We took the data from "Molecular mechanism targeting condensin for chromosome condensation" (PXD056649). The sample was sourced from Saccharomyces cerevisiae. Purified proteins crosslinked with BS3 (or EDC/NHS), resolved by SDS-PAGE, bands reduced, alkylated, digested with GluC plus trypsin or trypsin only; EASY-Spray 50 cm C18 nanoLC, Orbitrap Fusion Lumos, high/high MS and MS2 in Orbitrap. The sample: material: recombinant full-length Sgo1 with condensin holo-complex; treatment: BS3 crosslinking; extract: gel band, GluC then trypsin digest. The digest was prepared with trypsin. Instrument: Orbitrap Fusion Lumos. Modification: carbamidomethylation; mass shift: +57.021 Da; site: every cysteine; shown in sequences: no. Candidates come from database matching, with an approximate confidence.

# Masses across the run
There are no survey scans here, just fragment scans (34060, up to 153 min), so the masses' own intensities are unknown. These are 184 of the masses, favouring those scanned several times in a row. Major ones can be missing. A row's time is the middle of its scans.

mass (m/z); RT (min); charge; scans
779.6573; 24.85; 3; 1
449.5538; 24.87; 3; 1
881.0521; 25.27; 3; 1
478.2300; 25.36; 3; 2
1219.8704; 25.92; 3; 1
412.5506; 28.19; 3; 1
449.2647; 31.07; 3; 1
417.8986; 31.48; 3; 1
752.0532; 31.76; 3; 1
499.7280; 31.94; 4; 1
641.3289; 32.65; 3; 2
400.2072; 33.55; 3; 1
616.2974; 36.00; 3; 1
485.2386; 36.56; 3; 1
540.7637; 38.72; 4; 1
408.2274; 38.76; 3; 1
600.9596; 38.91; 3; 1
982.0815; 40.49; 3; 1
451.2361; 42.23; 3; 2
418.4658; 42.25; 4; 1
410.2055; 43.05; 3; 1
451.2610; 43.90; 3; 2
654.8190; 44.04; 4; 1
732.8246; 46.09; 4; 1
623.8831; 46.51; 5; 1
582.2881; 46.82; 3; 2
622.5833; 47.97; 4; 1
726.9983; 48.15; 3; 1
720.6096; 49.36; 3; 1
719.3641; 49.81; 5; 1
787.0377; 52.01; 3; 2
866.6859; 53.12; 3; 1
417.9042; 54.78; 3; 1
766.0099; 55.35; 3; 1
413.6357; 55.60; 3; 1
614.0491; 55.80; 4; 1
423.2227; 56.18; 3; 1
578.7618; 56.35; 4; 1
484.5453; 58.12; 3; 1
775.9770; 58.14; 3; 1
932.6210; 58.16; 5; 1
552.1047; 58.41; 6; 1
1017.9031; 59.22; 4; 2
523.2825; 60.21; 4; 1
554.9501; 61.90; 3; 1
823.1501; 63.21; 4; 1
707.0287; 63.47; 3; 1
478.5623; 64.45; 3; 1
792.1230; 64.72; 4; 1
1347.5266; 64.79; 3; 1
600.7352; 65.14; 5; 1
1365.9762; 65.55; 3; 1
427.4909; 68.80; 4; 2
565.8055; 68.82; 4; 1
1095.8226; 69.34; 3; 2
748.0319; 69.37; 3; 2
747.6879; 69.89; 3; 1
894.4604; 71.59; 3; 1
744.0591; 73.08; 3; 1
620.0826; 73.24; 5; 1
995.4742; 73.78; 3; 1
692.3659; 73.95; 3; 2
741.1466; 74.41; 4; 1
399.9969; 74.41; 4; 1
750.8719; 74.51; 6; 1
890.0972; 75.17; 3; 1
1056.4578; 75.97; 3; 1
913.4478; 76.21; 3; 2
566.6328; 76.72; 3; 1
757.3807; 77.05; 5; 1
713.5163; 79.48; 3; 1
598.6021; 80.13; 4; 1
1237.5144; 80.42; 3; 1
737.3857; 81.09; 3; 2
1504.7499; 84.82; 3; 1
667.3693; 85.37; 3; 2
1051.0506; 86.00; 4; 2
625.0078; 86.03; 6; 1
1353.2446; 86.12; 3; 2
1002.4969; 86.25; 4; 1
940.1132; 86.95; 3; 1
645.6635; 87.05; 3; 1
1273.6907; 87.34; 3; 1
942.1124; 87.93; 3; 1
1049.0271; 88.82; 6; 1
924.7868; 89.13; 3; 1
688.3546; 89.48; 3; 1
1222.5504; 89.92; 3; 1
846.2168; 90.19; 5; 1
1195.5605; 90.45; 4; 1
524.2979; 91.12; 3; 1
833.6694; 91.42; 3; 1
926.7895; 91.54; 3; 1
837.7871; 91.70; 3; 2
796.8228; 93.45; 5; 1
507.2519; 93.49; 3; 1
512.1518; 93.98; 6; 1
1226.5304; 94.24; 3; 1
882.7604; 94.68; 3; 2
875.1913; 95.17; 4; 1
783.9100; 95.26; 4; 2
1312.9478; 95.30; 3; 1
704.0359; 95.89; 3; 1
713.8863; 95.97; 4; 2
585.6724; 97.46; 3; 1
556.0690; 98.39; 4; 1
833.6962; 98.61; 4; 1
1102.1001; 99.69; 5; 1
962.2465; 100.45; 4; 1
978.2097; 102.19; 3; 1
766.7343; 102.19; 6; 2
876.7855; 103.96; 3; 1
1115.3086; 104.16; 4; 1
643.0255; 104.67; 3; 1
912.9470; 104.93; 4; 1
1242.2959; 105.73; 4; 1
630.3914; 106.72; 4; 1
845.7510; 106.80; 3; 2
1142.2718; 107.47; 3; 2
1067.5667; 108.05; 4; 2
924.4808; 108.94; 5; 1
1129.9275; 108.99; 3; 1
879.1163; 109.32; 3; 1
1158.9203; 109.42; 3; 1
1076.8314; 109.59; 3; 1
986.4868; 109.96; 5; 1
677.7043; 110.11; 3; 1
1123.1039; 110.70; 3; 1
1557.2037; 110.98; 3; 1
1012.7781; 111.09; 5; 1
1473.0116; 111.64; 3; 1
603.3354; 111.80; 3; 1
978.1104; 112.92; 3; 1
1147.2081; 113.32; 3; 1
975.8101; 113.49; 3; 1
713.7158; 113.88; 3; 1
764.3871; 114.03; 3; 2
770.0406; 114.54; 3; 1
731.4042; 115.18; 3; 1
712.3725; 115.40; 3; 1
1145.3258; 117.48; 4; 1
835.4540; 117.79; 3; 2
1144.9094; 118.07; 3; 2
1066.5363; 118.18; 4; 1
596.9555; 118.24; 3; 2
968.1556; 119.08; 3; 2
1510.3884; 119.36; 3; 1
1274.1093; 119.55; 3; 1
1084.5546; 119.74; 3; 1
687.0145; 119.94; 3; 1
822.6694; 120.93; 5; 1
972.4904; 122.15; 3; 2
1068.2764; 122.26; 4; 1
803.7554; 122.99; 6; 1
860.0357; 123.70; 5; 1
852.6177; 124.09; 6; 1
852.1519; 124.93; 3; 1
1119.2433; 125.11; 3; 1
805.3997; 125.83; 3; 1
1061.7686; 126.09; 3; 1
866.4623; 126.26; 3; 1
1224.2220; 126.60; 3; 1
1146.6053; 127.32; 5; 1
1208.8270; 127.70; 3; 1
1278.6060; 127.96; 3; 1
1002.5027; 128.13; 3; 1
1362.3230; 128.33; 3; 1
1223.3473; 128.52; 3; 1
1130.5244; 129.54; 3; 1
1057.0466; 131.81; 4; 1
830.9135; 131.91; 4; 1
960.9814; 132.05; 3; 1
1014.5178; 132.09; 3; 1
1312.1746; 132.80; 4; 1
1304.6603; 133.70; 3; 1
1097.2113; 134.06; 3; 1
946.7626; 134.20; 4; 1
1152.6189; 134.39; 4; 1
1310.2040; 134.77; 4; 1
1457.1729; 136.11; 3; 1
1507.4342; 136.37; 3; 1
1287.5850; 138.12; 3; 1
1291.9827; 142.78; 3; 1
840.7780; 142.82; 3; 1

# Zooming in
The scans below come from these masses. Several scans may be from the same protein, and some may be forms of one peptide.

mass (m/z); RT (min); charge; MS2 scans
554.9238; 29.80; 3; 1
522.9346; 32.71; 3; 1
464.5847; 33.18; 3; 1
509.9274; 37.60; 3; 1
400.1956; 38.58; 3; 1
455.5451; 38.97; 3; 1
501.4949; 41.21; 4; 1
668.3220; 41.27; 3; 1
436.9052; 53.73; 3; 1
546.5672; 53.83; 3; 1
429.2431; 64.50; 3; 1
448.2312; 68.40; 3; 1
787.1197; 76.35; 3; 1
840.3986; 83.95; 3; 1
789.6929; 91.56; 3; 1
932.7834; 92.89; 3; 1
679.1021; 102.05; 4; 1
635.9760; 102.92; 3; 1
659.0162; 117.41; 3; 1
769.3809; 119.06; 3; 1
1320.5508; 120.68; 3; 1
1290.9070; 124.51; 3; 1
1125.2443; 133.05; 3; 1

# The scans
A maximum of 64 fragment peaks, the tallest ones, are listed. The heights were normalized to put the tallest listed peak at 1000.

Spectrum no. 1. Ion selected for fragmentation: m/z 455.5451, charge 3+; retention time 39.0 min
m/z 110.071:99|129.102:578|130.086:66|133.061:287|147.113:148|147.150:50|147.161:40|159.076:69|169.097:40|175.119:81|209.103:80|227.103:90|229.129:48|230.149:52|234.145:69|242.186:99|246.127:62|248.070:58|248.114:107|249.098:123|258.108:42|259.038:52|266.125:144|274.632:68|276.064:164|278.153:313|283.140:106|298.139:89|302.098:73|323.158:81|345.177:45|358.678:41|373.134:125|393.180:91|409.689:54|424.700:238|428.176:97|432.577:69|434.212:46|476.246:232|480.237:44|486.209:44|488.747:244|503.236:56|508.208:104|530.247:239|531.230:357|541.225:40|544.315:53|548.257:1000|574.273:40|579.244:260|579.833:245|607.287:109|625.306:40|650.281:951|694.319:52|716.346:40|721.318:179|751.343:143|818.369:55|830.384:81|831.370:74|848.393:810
Annotation: 129.102 y1-H2O | 130.086 y1-NH3 | 147.113 y1 | 234.145 y2 | 248.070 a2 | 276.064 b2 | 345.177 y3-NH3 | 424.700 y8(2+) | 476.246 y4 | 480.237 y9-NH3(2+) | 488.747 y9(2+) | 607.287 y5 | 625.306 y11(2+) | 694.319 y6 | 751.343 y7 | 830.384 y8-H2O | 831.370 y8-NH3 | 848.393 y8
Best hit: DCIKPGSMNQSK
Reliability: fairly confident, 90%
Lower-ranked matches: none
Likely interfering peptide: QHPANPAAADDMK (3+), giving 266.125 b2 | 278.153 y2 | 393.180 y3 | 434.212 b4 | 508.208 y4 | 548.257 b5 | 579.244 y5 | 650.281 y6 | 716.346 b7 | 721.318 y7 | 818.369 y8

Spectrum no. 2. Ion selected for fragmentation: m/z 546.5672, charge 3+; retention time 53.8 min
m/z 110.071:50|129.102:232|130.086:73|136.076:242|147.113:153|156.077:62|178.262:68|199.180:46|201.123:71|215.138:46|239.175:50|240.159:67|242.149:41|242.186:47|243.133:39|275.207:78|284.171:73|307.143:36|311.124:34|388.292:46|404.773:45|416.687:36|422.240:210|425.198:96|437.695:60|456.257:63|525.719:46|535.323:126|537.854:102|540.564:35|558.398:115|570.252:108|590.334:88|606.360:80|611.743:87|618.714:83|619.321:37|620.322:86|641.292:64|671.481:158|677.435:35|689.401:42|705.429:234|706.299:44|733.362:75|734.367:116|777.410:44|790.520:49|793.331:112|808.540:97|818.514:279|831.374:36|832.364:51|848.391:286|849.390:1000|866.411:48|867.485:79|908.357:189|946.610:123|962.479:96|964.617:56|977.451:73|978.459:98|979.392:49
Annotation: 110.071 imm(H) | 129.102 y1-H2O | 130.086 y1-NH3 | 147.113 y1 | 284.171 y2 | 525.719 y9(2+) | 540.564 precursor-H2O(3+) | 570.252 b6-H2O | 611.743 y11(2+) | 641.292 b7-H2O | 706.299 y5 | 793.331 y6 | 908.357 y7 | 979.392 y8
Best hit: QSSLGDAADSCFDHK
Reliability: confident, 99%
Lower-ranked matches: none

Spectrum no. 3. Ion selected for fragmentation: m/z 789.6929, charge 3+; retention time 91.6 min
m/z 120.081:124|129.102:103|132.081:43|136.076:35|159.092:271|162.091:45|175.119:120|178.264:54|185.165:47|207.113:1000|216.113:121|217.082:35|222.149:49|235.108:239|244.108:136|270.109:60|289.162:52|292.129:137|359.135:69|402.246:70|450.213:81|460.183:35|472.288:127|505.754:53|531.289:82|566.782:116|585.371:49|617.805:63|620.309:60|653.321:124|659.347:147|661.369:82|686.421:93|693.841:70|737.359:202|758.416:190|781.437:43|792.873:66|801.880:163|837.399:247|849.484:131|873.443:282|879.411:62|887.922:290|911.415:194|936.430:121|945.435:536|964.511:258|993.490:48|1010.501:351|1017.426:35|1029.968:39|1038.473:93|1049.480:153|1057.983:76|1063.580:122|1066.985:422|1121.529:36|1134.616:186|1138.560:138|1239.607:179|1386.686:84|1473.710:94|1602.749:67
Annotation: 120.081 imm(F) | 159.092 imm(W) | 175.119 y1 | 207.113 a2 | 216.113 internal GW-CO | 217.082 internal DT | 235.108 b2 | 244.108 internal GW | 289.162 y2 | 292.129 b3 | 359.135 internal GWD | 402.246 y3 | 460.183 internal GWDT | 505.754 y8(2+) | 531.289 y4 | 620.309 y10(2+) | 659.347 y5 | 693.841 y11(2+) | 737.359 y12(2+) | 758.416 y6 | 792.873 y13-H2O(2+) | 801.880 y13(2+) | 837.399 y14(2+) | 873.443 y7 | 879.411 y15-NH3(2+) | 887.922 y15(2+) | 936.430 y16-H2O(2+) | 945.435 y16(2+) | 1010.501 y8 | 1029.968 y17-NH3(2+) | 1038.473 y17(2+) | 1057.983 y18-H2O(2+) | 1066.985 y18(2+) | 1121.529 y9-NH3 | 1138.560 y9 | 1239.607 y10 | 1386.686 y11 | 1473.710 y12 | 1602.749 y13
Best hit: SFGWDTAESFTQHDVQELNR
Reliability: confident, 99%
Lower-ranked matches: none

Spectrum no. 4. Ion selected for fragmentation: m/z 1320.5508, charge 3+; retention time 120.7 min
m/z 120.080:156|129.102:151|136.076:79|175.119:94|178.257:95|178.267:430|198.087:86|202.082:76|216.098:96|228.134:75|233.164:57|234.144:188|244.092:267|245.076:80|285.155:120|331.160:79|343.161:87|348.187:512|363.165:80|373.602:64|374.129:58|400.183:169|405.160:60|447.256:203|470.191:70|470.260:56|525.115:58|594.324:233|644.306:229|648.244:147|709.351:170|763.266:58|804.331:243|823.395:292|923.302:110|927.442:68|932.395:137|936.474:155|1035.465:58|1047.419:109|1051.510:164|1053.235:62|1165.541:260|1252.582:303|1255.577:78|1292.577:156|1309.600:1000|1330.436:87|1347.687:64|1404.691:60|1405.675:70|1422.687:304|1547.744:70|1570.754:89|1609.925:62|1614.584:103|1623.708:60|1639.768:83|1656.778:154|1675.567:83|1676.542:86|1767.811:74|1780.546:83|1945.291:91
Annotation: 120.080 imm(F) | 129.102 a2 | 136.076 imm(Y) | 198.087 internal QS-H2O | 202.082 internal SN | 216.098 internal QS | 228.134 internal VQ | 234.144 y2 | 244.092 internal QD | 245.076 internal ED | 285.155 b3 | 331.160 y3-NH3 | 343.161 internal VQD | 348.187 y3 | 363.165 internal QSF | 374.129 internal GSND | 400.183 b4 | 405.160 internal PFC | 447.256 y4 | 594.324 y5 | 644.306 b6 | 648.244 internal PFCQD | 709.351 y6 | 804.331 b7 | 823.395 y7 | 932.395 b8 | 936.474 y8 | 1047.419 b9 | 1051.510 y9 | 1165.541 y10 | 1252.582 y11 | 1292.577 y12-NH3 | 1309.600 y12 | 1422.687 y13 | 1614.584 b13 | 1639.768 y15-NH3 | 1656.778 y15 | 1767.811 y16-NH3
Best hit: GVQDPFCQDCDYEDETDVQSFLGSNDLNDFVNSK via the M+2 peak
Reliability: confident, 99%
Lower-ranked matches: none

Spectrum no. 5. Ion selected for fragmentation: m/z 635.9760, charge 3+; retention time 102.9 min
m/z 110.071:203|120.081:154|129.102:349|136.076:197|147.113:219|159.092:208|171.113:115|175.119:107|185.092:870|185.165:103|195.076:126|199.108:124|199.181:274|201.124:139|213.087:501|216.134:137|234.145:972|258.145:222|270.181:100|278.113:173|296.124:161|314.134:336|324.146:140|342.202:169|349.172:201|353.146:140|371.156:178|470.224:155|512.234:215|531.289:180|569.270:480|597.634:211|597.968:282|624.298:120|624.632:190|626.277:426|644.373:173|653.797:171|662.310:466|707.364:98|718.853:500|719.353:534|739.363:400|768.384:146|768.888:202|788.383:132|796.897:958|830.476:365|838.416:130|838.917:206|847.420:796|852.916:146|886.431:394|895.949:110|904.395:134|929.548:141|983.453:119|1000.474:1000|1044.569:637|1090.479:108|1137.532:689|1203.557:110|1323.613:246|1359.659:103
Annotation: 110.071 imm(H) | 120.081 imm(F) | 129.102 y1-H2O | 136.076 imm(Y) | 147.113 y1 | 159.092 imm(W) | 171.113 internal PT-CO | 185.092 a2 | 195.076 b2-H2O | 199.108 internal PT | 213.087 b2 | 216.134 y2-H2O | 234.145 y2 | 258.145 internal TGV | 270.181 internal GVL | 278.113 internal NY | 296.124 b3-H2O | 314.134 b3 | 324.146 internal WH | 349.172 y3 | 353.146 b4-H2O | 371.156 b4 | 470.224 b5 | 512.234 y4 | 569.270 y9(2+) | 597.634 y15(3+) | 597.968 y15(3+) isotope | 626.277 y5 | 653.797 y10-NH3(2+) | 662.310 y10(2+) | 718.853 y11(2+) | 719.353 y11(2+) isotope | 739.363 y6 | 768.384 y12(2+) | 768.888 y12(2+) isotope | 788.383 y13-NH3(2+) | 796.897 y13(2+) | 838.416 y14-H2O(2+) | 838.917 y14-H2O(2+) isotope | 847.420 y14(2+) | 886.431 y7 | 895.949 y15(2+) | 983.453 y8-NH3 | 1000.474 y8 | 1137.532 y9 | 1323.613 y10
Best hit: DPTGVLWHNFLNYDSK
Reliability: confident, 99%
Lower-ranked matches: none

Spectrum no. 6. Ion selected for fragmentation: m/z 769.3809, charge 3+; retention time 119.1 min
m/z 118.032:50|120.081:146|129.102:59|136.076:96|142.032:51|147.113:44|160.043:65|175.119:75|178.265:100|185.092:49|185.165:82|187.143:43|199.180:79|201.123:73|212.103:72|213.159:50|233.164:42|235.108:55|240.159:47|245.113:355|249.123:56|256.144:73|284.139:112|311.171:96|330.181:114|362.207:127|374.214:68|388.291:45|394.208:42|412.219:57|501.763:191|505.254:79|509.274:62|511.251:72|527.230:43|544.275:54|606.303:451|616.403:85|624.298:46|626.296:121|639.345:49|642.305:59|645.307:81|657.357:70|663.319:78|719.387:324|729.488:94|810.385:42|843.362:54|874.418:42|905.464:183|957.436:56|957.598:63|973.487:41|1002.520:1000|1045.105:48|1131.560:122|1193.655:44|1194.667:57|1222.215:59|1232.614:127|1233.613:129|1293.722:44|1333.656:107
Annotation: 120.081 imm(F) | 175.119 y1 | 185.092 internal PS | 201.123 internal SL | 212.103 internal PN | 235.108 b2 | 256.144 internal PW-CO | 284.139 internal PW | 311.171 internal PNV | 330.181 b3-H2O | 374.214 y3 | 412.219 internal PNVT | 501.763 y8(2+) | 505.254 y4 | 527.230 internal PSMPN | 606.303 y5 | 626.296 internal PSMPNV | 642.305 internal PNVTTE | 645.307 b6-H2O | 663.319 b6 | 719.387 y6 | 874.418 b8 | 905.464 y7 | 973.487 b9 | 1002.520 y8 | 1131.560 y9 | 1232.614 y10 | 1233.613 y10 isotope | 1333.656 y11
Best hit: FSLPSMPNVTTEPWITMAQR
Reliability: confident, 99%
Lower-ranked matches: none

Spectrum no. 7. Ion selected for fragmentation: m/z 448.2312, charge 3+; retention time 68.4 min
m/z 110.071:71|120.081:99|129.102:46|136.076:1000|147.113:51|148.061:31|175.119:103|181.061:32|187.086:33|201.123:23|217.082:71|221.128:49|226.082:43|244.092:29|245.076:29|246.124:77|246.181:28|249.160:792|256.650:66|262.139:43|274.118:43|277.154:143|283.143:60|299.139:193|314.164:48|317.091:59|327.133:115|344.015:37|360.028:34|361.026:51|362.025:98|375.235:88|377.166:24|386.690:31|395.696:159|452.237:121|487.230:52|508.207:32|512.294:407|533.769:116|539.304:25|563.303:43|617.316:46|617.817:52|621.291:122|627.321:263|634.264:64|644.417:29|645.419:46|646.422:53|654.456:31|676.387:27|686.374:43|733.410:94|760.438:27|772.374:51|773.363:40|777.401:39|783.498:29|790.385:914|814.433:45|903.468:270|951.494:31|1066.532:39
Annotation: 110.071 imm(H) | 136.076 imm(Y) | 175.119 y1 | 201.123 internal SI | 249.160 a2 | 256.650 y4(2+) | 277.154 b2 | 299.139 internal YY-CO | 314.164 y5(2+) | 327.133 internal YY | 375.235 y3 | 386.690 y6-H2O(2+) | 395.696 y6(2+) | 452.237 y7(2+) | 512.294 y4 | 533.769 y8(2+) | 627.321 y5 | 772.374 y6-H2O | 773.363 y6-NH3 | 790.385 y6 | 903.468 y7 | 1066.532 y8
Best hit: LYYIYDHSIR
Reliability: confident, 99%
Lower-ranked matches: none

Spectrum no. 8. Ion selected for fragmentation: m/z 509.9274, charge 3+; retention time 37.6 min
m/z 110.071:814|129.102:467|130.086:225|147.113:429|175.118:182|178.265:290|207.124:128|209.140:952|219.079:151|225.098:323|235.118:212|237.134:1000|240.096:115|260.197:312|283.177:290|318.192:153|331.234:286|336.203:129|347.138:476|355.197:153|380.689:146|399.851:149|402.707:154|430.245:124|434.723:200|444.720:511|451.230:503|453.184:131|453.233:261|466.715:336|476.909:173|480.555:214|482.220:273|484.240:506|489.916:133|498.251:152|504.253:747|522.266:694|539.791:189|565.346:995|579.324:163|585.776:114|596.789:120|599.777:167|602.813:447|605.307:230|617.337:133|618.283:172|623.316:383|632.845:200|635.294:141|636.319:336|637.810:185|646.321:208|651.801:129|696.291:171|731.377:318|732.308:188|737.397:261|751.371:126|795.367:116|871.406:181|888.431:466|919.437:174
Annotation: 110.071 imm(H) | 129.102 y1-H2O | 130.086 y1-NH3 | 147.113 y1 | 209.140 a2 | 237.134 b2 | 260.197 y2 | 318.192 b3-H2O | 331.234 y3 | 336.203 b3 | 380.689 b7(2+) | 444.720 y8-NH3(2+) | 451.230 b4 | 453.233 y8(2+) | 466.715 b9(2+) | 504.253 precursor-NH3(3+) | 522.266 b5 | 579.324 y5-NH3 | 596.789 y11(2+) | 605.307 b6-H2O | 623.316 b6 | 637.810 y12-NH3(2+) | 646.321 y12(2+) | 751.371 y7-NH3 | 888.431 y8-NH3
Best hit: HVVDATHGDQHALK
Reliability: leaning, 75%
Lower-ranked matches: none

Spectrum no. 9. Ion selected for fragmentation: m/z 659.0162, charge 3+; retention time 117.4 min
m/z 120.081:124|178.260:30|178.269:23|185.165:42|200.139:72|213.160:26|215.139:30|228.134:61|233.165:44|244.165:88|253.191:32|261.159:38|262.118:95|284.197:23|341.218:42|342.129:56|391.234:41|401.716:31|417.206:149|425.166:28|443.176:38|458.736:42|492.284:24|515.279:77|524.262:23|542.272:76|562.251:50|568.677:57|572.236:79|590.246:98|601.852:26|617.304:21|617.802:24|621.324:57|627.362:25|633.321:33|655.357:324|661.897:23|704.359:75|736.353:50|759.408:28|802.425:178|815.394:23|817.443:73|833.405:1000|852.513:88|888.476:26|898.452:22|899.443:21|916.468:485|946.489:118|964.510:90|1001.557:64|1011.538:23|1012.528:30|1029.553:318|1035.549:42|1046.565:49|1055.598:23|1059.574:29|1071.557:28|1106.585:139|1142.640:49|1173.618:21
Annotation: 120.081 imm(F) | 200.139 internal NL-CO | 228.134 internal NL | 233.165 internal FL-CO | 244.165 y2 | 261.159 internal FL | 262.118 internal FN | 341.218 internal NLI | 342.129 internal PDE | 391.234 y3 | 401.716 b7(2+) | 417.206 y7(2+) | 443.176 internal PDET | 458.736 b8(2+) | 492.284 y4 | 515.279 b9(2+) | 524.262 b5-H2O | 542.272 b5 | 590.246 internal PDETF | 621.324 y5 | 627.362 a6 | 655.357 b6 | 736.353 y6 | 802.425 b7 | 815.394 y7-H2O | 833.405 y7 | 888.476 a8 | 898.452 b8-H2O | 899.443 b8-NH3 | 916.468 b8 | 946.489 y8 | 1001.557 a9 | 1011.538 b9-H2O | 1012.528 b9-NH3 | 1029.553 b9 | 1059.574 y9 | 1142.640 b10 | 1173.618 y10
Best hit: HGISFLFNLIPDETFPK
Reliability: confident, 99%
Lower-ranked matches: none

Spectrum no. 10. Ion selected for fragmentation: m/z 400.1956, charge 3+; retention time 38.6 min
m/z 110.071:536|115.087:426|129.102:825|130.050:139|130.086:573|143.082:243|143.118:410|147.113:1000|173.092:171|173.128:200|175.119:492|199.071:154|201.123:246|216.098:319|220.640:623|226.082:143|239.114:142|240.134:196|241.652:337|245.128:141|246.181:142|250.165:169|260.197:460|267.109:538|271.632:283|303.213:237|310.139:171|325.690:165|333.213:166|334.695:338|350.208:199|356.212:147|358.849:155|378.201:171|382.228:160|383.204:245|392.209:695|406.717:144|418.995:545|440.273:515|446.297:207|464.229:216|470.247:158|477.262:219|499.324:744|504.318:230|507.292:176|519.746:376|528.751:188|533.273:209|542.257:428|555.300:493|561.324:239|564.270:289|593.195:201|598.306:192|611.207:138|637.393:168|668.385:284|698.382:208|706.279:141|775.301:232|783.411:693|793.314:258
Annotation: 110.071 imm(H) | 115.087 a2 | 129.102 y1-H2O | 130.086 y1-NH3 | 143.082 b2 | 147.113 y1 | 246.181 y2 | 333.213 y3 | 406.717 y7(2+) | 446.297 y4 | 464.229 y8(2+) | 519.746 y9-H2O(2+) | 528.751 y9(2+) | 561.324 y5 | 564.270 y10(2+) | 698.382 y6
Best hit: AAEDNHDLSVK
Reliability: confident, 99%
Lower-ranked matches: none

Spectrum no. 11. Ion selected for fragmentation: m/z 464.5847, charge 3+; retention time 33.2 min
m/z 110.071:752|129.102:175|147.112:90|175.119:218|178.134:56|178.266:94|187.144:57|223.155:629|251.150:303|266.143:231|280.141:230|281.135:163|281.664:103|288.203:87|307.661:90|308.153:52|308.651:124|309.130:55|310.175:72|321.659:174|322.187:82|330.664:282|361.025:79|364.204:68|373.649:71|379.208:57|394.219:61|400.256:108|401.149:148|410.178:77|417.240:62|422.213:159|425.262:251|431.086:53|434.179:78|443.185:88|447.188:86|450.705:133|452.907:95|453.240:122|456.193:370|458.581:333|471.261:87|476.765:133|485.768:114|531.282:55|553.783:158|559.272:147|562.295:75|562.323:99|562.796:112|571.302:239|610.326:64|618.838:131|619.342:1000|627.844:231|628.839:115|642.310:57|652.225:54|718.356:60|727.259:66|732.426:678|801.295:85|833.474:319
Annotation: 110.071 imm(H) | 175.119 y1 | 223.155 a2 | 251.150 b2 | 280.141 b5(2+) | 281.664 y4(2+) | 288.203 y2 | 309.130 internal GNH | 310.175 y5(2+) | 321.659 b6-H2O(2+) | 330.664 b6(2+) | 394.219 a4 | 410.178 internal GNHT | 417.240 y7(2+) | 422.213 b4 | 425.262 y3 | 458.581 precursor-H2O(3+) | 476.765 y8-H2O(2+) | 485.768 y8(2+) | 531.282 a5 | 559.272 b5 | 562.295 y10-H2O(2+) | 562.323 y4 | 571.302 y10(2+) | 618.838 y11-H2O(2+) | 619.342 y5 | 627.844 y11(2+) | 642.310 b6-H2O | 732.426 y6 | 833.474 y7
Best hit: HIGNHTIGHHLR
Reliability: confident, 99%
Lower-ranked matches: none

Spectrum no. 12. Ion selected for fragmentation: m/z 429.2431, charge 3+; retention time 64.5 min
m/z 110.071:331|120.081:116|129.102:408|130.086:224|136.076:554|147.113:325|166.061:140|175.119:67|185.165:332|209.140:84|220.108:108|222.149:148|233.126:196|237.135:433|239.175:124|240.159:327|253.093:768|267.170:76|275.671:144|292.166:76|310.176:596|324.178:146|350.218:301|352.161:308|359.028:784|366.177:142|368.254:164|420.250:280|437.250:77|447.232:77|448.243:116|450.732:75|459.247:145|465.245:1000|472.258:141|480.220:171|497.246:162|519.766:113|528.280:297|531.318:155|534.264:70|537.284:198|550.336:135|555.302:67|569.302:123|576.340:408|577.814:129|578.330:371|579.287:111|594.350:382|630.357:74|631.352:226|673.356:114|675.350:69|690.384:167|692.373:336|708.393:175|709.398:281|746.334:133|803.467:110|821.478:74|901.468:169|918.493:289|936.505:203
Annotation: no ion series assigned
Best hit: no peptide assigned

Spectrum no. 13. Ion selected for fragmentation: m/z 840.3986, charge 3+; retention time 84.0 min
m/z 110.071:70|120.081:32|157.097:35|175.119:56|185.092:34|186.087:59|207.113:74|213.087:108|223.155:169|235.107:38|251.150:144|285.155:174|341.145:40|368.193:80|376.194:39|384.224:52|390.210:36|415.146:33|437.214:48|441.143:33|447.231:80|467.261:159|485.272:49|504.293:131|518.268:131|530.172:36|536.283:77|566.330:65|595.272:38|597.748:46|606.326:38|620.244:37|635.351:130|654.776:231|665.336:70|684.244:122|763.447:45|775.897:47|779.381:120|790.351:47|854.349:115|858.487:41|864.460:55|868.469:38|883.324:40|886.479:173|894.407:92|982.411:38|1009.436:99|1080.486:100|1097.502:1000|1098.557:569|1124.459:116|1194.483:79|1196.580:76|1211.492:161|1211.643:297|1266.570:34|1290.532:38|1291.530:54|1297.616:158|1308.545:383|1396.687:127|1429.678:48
Annotation: 120.081 imm(F) | 157.097 internal PS-CO | 175.119 y1 | 185.092 internal PS | 186.087 internal AN | 207.113 a2 | 213.087 internal PD | 235.107 b2 | 376.194 y3 | 415.146 internal PSDD | 447.231 y4 | 504.293 b4 | 518.268 y5 | 530.172 internal PSDDD | 595.272 internal PPSTPD | 606.326 b11(2+) | 654.776 y12(2+) | 665.336 y6 | 779.381 y7 | 858.487 a8 | 868.469 b8-H2O | 886.479 b8 | 894.407 y8 | 1009.436 y9 | 1098.557 b10 | 1124.459 y10 | 1211.492 y11 | 1211.643 b11 | 1290.532 y12-H2O | 1291.530 y12-NH3 | 1308.545 y12
Best hit: SFLRPPSTPDLPSDDDNFAANSR
Reliability: confident, 99%
Lower-ranked matches: none

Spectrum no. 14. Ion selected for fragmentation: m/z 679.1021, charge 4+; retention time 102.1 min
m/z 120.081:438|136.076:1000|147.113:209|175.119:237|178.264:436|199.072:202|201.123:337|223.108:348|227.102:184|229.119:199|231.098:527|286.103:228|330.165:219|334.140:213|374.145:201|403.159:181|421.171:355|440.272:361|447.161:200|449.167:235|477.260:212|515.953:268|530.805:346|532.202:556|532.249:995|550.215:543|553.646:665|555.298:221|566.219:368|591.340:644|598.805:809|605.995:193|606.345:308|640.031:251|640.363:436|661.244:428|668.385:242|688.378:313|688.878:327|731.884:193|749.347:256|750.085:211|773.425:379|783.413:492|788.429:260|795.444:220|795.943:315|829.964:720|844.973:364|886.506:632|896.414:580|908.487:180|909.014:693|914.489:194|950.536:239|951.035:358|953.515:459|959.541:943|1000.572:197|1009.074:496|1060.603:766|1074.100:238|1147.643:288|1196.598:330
Annotation: 120.081 imm(F) | 136.076 imm(Y) | 147.113 y1 | 530.805 y9(2+) | 605.995 y16(3+) | 688.378 y12(2+) | 688.878 y12(2+) isotope | 749.347 b6 | 795.444 y14(2+) | 795.943 y14(2+) isotope | 896.414 b7 | 908.487 y16(2+) | 1060.603 y9 | 1147.643 y10
Best hit: VNDKYEFPETIDLSPFVDKDVLK via the M+2 peak
Reliability: fairly confident, 90%
Lower-ranked matches: none

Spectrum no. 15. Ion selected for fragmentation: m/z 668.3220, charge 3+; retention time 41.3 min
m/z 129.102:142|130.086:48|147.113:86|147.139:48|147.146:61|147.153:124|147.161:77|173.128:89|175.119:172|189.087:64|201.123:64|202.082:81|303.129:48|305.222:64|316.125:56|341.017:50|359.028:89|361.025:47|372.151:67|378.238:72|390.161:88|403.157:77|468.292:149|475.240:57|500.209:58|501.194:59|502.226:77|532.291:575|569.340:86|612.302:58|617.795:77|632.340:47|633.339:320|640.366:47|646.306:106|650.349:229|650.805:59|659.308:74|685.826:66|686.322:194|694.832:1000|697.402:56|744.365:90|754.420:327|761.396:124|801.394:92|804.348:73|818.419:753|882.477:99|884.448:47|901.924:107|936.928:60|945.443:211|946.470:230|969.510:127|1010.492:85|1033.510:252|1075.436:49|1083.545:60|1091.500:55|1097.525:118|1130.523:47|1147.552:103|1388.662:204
Annotation: 173.128 a2 | 175.119 y1 | 201.123 b2 | 316.125 internal SNN | 403.157 internal SSNN | 475.240 y3 | 612.302 y4 | 617.795 y10(2+) | 646.306 y11(2+) | 685.826 y12-H2O(2+) | 686.322 y12-NH3(2+) | 694.832 y12(2+) | 744.365 y13(2+) | 801.394 y14(2+) | 901.924 y16(2+) | 936.928 y17-NH3(2+) | 945.443 y17(2+) | 1010.492 y8 | 1097.525 y9 | 1388.662 y12
Best hit: ISSNNVPGHSGNLNHYHR
Reliability: confident, 99%
Lower-ranked matches: none

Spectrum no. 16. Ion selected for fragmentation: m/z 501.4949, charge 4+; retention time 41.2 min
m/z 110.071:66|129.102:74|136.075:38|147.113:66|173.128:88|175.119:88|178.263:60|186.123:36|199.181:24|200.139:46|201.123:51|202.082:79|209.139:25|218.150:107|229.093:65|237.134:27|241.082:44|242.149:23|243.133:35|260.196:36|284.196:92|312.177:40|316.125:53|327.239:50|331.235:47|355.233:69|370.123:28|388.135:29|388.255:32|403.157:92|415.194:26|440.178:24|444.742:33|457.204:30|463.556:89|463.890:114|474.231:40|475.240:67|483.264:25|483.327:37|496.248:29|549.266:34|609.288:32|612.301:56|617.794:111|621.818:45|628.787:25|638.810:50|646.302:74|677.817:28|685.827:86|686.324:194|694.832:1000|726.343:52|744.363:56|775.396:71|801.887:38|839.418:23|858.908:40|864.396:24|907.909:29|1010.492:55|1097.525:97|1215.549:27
Same neutral mass as scan 15, at another charge and at about the same time. The peaks in common include that scan's y3, y4, y8, y9, y10(2+), y11(2+), y12(2+) and y13(2+).
Annotation: 110.071 imm(H) | 136.075 imm(Y) | 173.128 a2 | 175.119 y1 | 201.123 b2 | 202.082 internal SN | 229.093 internal NN | 312.177 y2 | 316.125 internal SNN | 403.157 internal SSNN | 415.194 internal SNNV | 463.556 y12(3+) | 463.890 y12(3+) isotope | 475.240 y3 | 549.266 y9(2+) | 609.288 y10-NH3(2+) | 612.301 y4 | 617.794 y10(2+) | 646.302 y11(2+) | 685.827 y12-H2O(2+) | 686.324 y12-NH3(2+) | 694.832 y12(2+) | 726.343 y5 | 744.363 y13(2+) | 839.418 y6 | 1010.492 y8 | 1097.525 y9
Best hit: ISSNNVPGHSGNLNHYHR
Reliability: confident, 99%
Lower-ranked matches: none

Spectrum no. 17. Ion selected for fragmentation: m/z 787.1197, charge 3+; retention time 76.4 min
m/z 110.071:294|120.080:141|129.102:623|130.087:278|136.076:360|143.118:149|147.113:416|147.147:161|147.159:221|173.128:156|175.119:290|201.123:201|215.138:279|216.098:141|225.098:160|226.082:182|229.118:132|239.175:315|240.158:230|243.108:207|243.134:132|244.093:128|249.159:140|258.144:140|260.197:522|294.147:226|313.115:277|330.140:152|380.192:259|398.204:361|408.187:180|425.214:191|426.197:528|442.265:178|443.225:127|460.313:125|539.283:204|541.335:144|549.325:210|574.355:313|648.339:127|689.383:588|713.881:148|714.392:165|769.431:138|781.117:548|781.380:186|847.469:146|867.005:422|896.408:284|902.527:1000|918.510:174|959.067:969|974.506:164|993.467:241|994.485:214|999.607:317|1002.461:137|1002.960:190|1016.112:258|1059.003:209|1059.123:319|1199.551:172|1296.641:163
Annotation: no ion series assigned
Best hit: unassigned

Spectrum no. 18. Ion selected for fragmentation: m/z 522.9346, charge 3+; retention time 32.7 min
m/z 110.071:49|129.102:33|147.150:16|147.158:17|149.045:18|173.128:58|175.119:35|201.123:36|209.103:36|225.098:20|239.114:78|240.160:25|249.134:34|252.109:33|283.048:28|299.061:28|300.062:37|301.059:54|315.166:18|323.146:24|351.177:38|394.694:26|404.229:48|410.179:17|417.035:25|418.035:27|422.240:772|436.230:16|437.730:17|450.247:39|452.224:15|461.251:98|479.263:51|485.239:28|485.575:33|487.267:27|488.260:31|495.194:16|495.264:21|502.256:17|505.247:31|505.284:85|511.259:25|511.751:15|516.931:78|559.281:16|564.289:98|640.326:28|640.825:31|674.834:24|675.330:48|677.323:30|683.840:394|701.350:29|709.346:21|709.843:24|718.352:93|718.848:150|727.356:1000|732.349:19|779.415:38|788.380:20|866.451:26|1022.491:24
Annotation: 110.071 imm(H) | 173.128 a2 | 175.119 y1 | 201.123 b2 | 225.098 internal HS | 252.109 internal HN | 351.177 y6(2+) | 394.694 y7(2+) | 450.247 y4 | 485.239 y13(3+) | 485.575 y13(3+) isotope | 502.256 b9(2+) | 511.751 y9(2+) | 516.931 precursor-H2O(3+) | 559.281 b10(2+) | 564.289 y5 | 640.326 y11(2+) | 640.825 y11(2+) isotope | 674.834 y12-H2O(2+) | 675.330 y12-NH3(2+) | 683.840 y12(2+) | 701.350 y6 | 718.352 y13-H2O(2+) | 718.848 y13-NH3(2+) | 727.356 y13(2+) | 779.415 b7 | 788.380 y7 | 866.451 b8 | 1022.491 y9
Best hit: ISSTRPHSHNGAFR
Reliability: confident, 99%
Lower-ranked matches: none

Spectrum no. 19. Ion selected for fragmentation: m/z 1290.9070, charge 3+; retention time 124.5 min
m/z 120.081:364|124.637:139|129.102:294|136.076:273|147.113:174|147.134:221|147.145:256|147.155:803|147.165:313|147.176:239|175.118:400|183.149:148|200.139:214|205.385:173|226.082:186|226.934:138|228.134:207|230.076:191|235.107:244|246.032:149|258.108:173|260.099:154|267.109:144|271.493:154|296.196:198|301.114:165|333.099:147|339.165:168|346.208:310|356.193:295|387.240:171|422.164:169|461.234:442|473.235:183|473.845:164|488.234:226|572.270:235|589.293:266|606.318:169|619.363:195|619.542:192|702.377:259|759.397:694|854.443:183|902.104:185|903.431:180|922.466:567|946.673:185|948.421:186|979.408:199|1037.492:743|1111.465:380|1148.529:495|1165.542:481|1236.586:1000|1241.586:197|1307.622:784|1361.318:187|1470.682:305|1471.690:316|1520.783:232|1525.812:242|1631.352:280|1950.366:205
Annotation: 120.081 imm(F) | 129.102 y1-H2O | 136.076 imm(Y) | 147.113 y1 | 200.139 a2 | 228.134 b2 | 230.076 internal DN | 235.107 internal SF | 258.108 internal QE | 301.114 internal NGE | 339.165 b3-NH3 | 346.208 y3 | 356.193 b3 | 461.234 y4 | 572.270 b5 | 589.293 y5 | 702.377 y6 | 759.397 y7 | 922.466 y8 | 1037.492 y9 | 1111.465 b9 | 1148.529 y10-NH3 | 1165.542 y10 | 1236.586 y11 | 1307.622 y12 | 1470.682 y13 | 1471.690 y13 isotope
Best hit: NLQESFDNYIEMELMNGENQYAAQDYGLQDAQK via the M+1 peak
Reliability: fairly confident, 85%
Lower-ranked matches: NLQESFDNYIEMELMN(+0.98)GENQYAAQDYGLQDAQK [doubtful, 10%]
The 1 Da shift has two readings: isotope or deamidation.

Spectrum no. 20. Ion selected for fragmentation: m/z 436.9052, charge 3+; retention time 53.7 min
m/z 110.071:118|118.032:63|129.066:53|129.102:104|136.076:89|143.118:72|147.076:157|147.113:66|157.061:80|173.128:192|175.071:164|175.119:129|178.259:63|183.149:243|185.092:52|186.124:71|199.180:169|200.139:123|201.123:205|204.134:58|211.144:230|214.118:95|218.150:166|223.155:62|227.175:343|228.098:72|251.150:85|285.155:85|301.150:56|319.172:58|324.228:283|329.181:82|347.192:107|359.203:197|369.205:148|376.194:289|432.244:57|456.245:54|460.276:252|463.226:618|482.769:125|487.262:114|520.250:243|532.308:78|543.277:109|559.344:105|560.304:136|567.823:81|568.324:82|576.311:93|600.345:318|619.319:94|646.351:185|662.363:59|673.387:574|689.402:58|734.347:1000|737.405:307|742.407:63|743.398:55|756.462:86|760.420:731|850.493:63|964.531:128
Annotation: 110.071 imm(H) | 147.076 a2 | 157.061 b2-H2O | 175.071 b2 | 175.119 y1 | 228.098 b3-H2O | 285.155 internal AVN | 359.203 y3 | 369.205 y6(2+) | 482.769 y8(2+) | 487.262 y4 | 532.308 y9(2+) | 567.823 y10(2+) | 568.324 y10(2+) isotope | 600.345 y5 | 737.405 y6 | 850.493 y7 | 964.531 y8
Best hit: SSAVNLHLQPSR
Reliability: confident, 99%
Lower-ranked matches: none

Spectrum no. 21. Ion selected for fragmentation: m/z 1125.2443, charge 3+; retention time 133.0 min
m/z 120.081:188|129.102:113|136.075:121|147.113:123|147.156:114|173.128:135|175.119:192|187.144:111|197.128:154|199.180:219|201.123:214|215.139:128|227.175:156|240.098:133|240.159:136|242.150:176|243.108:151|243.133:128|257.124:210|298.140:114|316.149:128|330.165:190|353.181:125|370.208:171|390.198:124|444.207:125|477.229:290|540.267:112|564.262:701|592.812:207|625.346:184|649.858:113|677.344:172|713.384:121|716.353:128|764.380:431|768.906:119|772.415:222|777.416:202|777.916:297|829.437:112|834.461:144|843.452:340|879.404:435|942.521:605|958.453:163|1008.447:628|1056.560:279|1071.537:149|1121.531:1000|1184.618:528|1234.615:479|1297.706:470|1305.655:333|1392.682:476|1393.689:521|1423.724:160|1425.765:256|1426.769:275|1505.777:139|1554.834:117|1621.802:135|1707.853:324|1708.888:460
Annotation: 120.081 imm(F) | 129.102 y1-H2O | 147.113 y1 | 173.128 internal LS-CO | 199.180 a2 | 201.123 internal LS | 215.139 internal IE-CO | 227.175 b2 | 242.150 internal QL | 243.108 internal NQ | 243.133 internal IE | 257.124 internal QQ | 298.140 internal LSD-H2O | 316.149 internal LSD | 370.208 internal QLQ | 390.198 y3 | 444.207 internal QLSD | 477.229 y4 | 564.262 y5 | 592.812 b11(2+) | 625.346 b6 | 677.344 y6 | 713.384 b13(2+) | 764.380 y7 | 768.906 b14-NH3(2+) | 772.415 b7 | 777.416 b14(2+) | 777.916 b14(2+) isotope | 843.452 b8 | 879.404 y8 | 942.521 b9 | 1008.447 y9 | 1056.560 b10 | 1121.531 y10 | 1184.618 b11 | 1234.615 y11 | 1297.706 b12 | 1305.655 y12 | 1392.682 y13 | 1393.689 y13 isotope | 1425.765 b13 | 1426.769 b13 isotope | 1505.777 y14 | 1621.802 y30-H2O(2+)
Best hit: LLGFGHFAVNQLQQLSDISAIIEDSISSNEK
Reliability: confident, 99%
Lower-ranked matches: none

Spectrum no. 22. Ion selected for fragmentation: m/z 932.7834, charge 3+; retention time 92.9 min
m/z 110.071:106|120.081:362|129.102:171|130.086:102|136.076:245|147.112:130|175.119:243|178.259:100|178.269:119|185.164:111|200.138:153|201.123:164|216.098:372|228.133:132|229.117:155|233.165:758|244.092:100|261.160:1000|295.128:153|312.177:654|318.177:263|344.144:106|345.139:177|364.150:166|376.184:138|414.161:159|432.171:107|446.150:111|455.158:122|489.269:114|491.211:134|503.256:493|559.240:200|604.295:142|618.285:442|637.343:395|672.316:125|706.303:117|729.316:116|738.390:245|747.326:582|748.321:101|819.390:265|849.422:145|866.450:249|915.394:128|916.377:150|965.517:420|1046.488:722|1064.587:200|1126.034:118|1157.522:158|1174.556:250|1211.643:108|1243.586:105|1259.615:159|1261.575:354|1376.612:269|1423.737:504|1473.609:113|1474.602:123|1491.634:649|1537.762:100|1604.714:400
Annotation: 110.071 imm(H) | 120.081 imm(F) | 136.076 imm(Y) | 175.119 y1 | 216.098 b2 | 312.177 y2 | 345.139 b3 | 414.161 b4-H2O | 432.171 b4 | 637.343 y5 | 738.390 y6 | 849.422 y7-NH3 | 866.450 y7 | 965.517 y8 | 1064.587 y9 | 1126.034 y19(2+) | 1211.643 y10 | 1423.737 y12 | 1537.762 y13
Best hit: TNESIASYQTYNPDFVVQTPLDHR via the M+1 peak
Reliability: confident, 99%
Lower-ranked matches: none

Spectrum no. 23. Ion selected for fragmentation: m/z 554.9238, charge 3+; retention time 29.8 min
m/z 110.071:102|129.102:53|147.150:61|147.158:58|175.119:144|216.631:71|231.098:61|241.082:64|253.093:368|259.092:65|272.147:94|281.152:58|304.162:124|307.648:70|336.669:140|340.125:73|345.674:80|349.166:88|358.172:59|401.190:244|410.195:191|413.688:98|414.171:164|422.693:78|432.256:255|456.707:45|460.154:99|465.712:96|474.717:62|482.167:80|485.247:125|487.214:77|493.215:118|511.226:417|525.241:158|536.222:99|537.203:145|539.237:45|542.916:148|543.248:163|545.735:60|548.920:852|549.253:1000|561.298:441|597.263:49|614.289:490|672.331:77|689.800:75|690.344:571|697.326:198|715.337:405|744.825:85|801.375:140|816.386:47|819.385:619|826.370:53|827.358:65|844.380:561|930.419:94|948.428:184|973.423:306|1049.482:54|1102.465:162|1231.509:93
Annotation: 175.119 y1 | 216.631 y3(2+) | 231.098 internal ET | 241.082 internal EE-H2O | 259.092 internal EE | 272.147 y4-H2O(2+) | 281.152 y4(2+) | 304.162 y2 | 307.648 b5(2+) | 336.669 y5-H2O(2+) | 345.674 y5(2+) | 349.166 b6-H2O(2+) | 358.172 b6(2+) | 401.190 y6-H2O(2+) | 410.195 y6(2+) | 413.688 b7-H2O(2+) | 422.693 b7(2+) | 432.256 y3 | 465.712 y7-H2O(2+) | 474.717 y7(2+) | 485.247 b4 | 487.214 b8(2+) | 525.241 y8(2+) | 548.920 precursor-H2O(3+) | 549.253 precursor-NH3(3+) | 561.298 y4 | 597.263 b5-NH3 | 614.289 b5 | 672.331 y5-H2O | 689.800 y11(2+) | 690.344 y5 | 697.326 b6-H2O | 715.337 b6 | 744.825 b12(2+) | 801.375 y6-H2O | 816.386 a7 | 819.385 y6 | 826.370 b7-H2O | 827.358 b7-NH3 | 844.380 b7 | 930.419 y7-H2O | 948.428 y7 | 973.423 b8 | 1049.482 y8 | 1102.465 b9 | 1231.509 b10
Best hit: QRAEETEEEEKER
Reliability: confident, 99%
Lower-ranked matches: none

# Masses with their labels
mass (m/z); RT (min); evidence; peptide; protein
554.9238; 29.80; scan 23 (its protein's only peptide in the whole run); QRAEETEEEEKER; FOL2 (rests on one peptide)
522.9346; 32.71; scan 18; ISSTRPHSHNGAFR; YLR149C
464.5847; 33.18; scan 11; HIGNHTIGHHLR; ISF1
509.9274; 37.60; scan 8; HVVDATHGDQHALK (uncertain); -
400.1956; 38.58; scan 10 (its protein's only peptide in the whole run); AAEDNHDLSVK; EFR3 (rests on one peptide)
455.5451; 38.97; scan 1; DCIKPGSMNQSK; YLR149C
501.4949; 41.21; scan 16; ISSNNVPGHSGNLNHYHR; ISF1
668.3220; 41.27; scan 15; ISSNNVPGHSGNLNHYHR; ISF1
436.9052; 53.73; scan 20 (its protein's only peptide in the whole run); SSAVNLHLQPSR; VHS2 (rests on one peptide)
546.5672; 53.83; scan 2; QSSLGDAADSCFDHK; ISF1
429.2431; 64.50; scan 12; unassigned; -
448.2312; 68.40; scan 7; LYYIYDHSIR; YLR149C
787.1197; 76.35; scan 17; unassigned; -
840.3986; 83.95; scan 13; SFLRPPSTPDLPSDDDNFAANSR; YLR149C
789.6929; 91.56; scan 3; SFGWDTAESFTQHDVQELNR; UBP15
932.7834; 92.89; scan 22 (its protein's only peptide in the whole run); TNESIASYQTYNPDFVVQTPLDHR via the M+1 peak; VHS2 (rests on one peptide)
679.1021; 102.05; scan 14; VNDKYEFPETIDLSPFVDKDVLK via the M+2 peak; UBP15
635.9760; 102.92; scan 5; DPTGVLWHNFLNYDSK; UBP15
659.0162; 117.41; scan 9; HGISFLFNLIPDETFPK; UBP15
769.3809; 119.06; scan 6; FSLPSMPNVTTEPWITMAQR; YLR149C
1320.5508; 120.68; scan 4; GVQDPFCQDCDYEDETDVQSFLGSNDLNDFVNSK via the M+2 peak; ISF1
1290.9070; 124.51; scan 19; NLQESFDNYIEMELMNGENQYAAQDYGLQDAQK via the M+1 peak; UBP15
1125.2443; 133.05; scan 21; LLGFGHFAVNQLQQLSDISAIIEDSISSNEK; UBP15

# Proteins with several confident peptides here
- Scans 1, 6, 7, 13 and 18: 5 peptides of Uncharacterized protein YLR149C (YLR149C, Q99296). These scans cover residues 50-71, 382-395, 482-501 and 639-661 of its 730 residues.
- Scans 2, 4, 11, 15 and 16: 4 peptides of Increasing suppression factor 1 (ISF1, P32488). These scans cover residues 10-43, 72-83, 133-147 and 237-254 of its 338 residues.
- Scans 3, 5, 9, 14, 19 and 21: 6 peptides of Ubiquitin carboxyl-terminal hydrolase 15 (UBP15, P50101). These scans cover residues 184-199, 273-292, 350-382, 412-434, 787-817 and 1133-1149 of its 1230 residues.
- Scans 20 and 22: 2 peptides of Protein VHS2 (VHS2, P40463). These scans cover residues 87-122 of its 436 residues.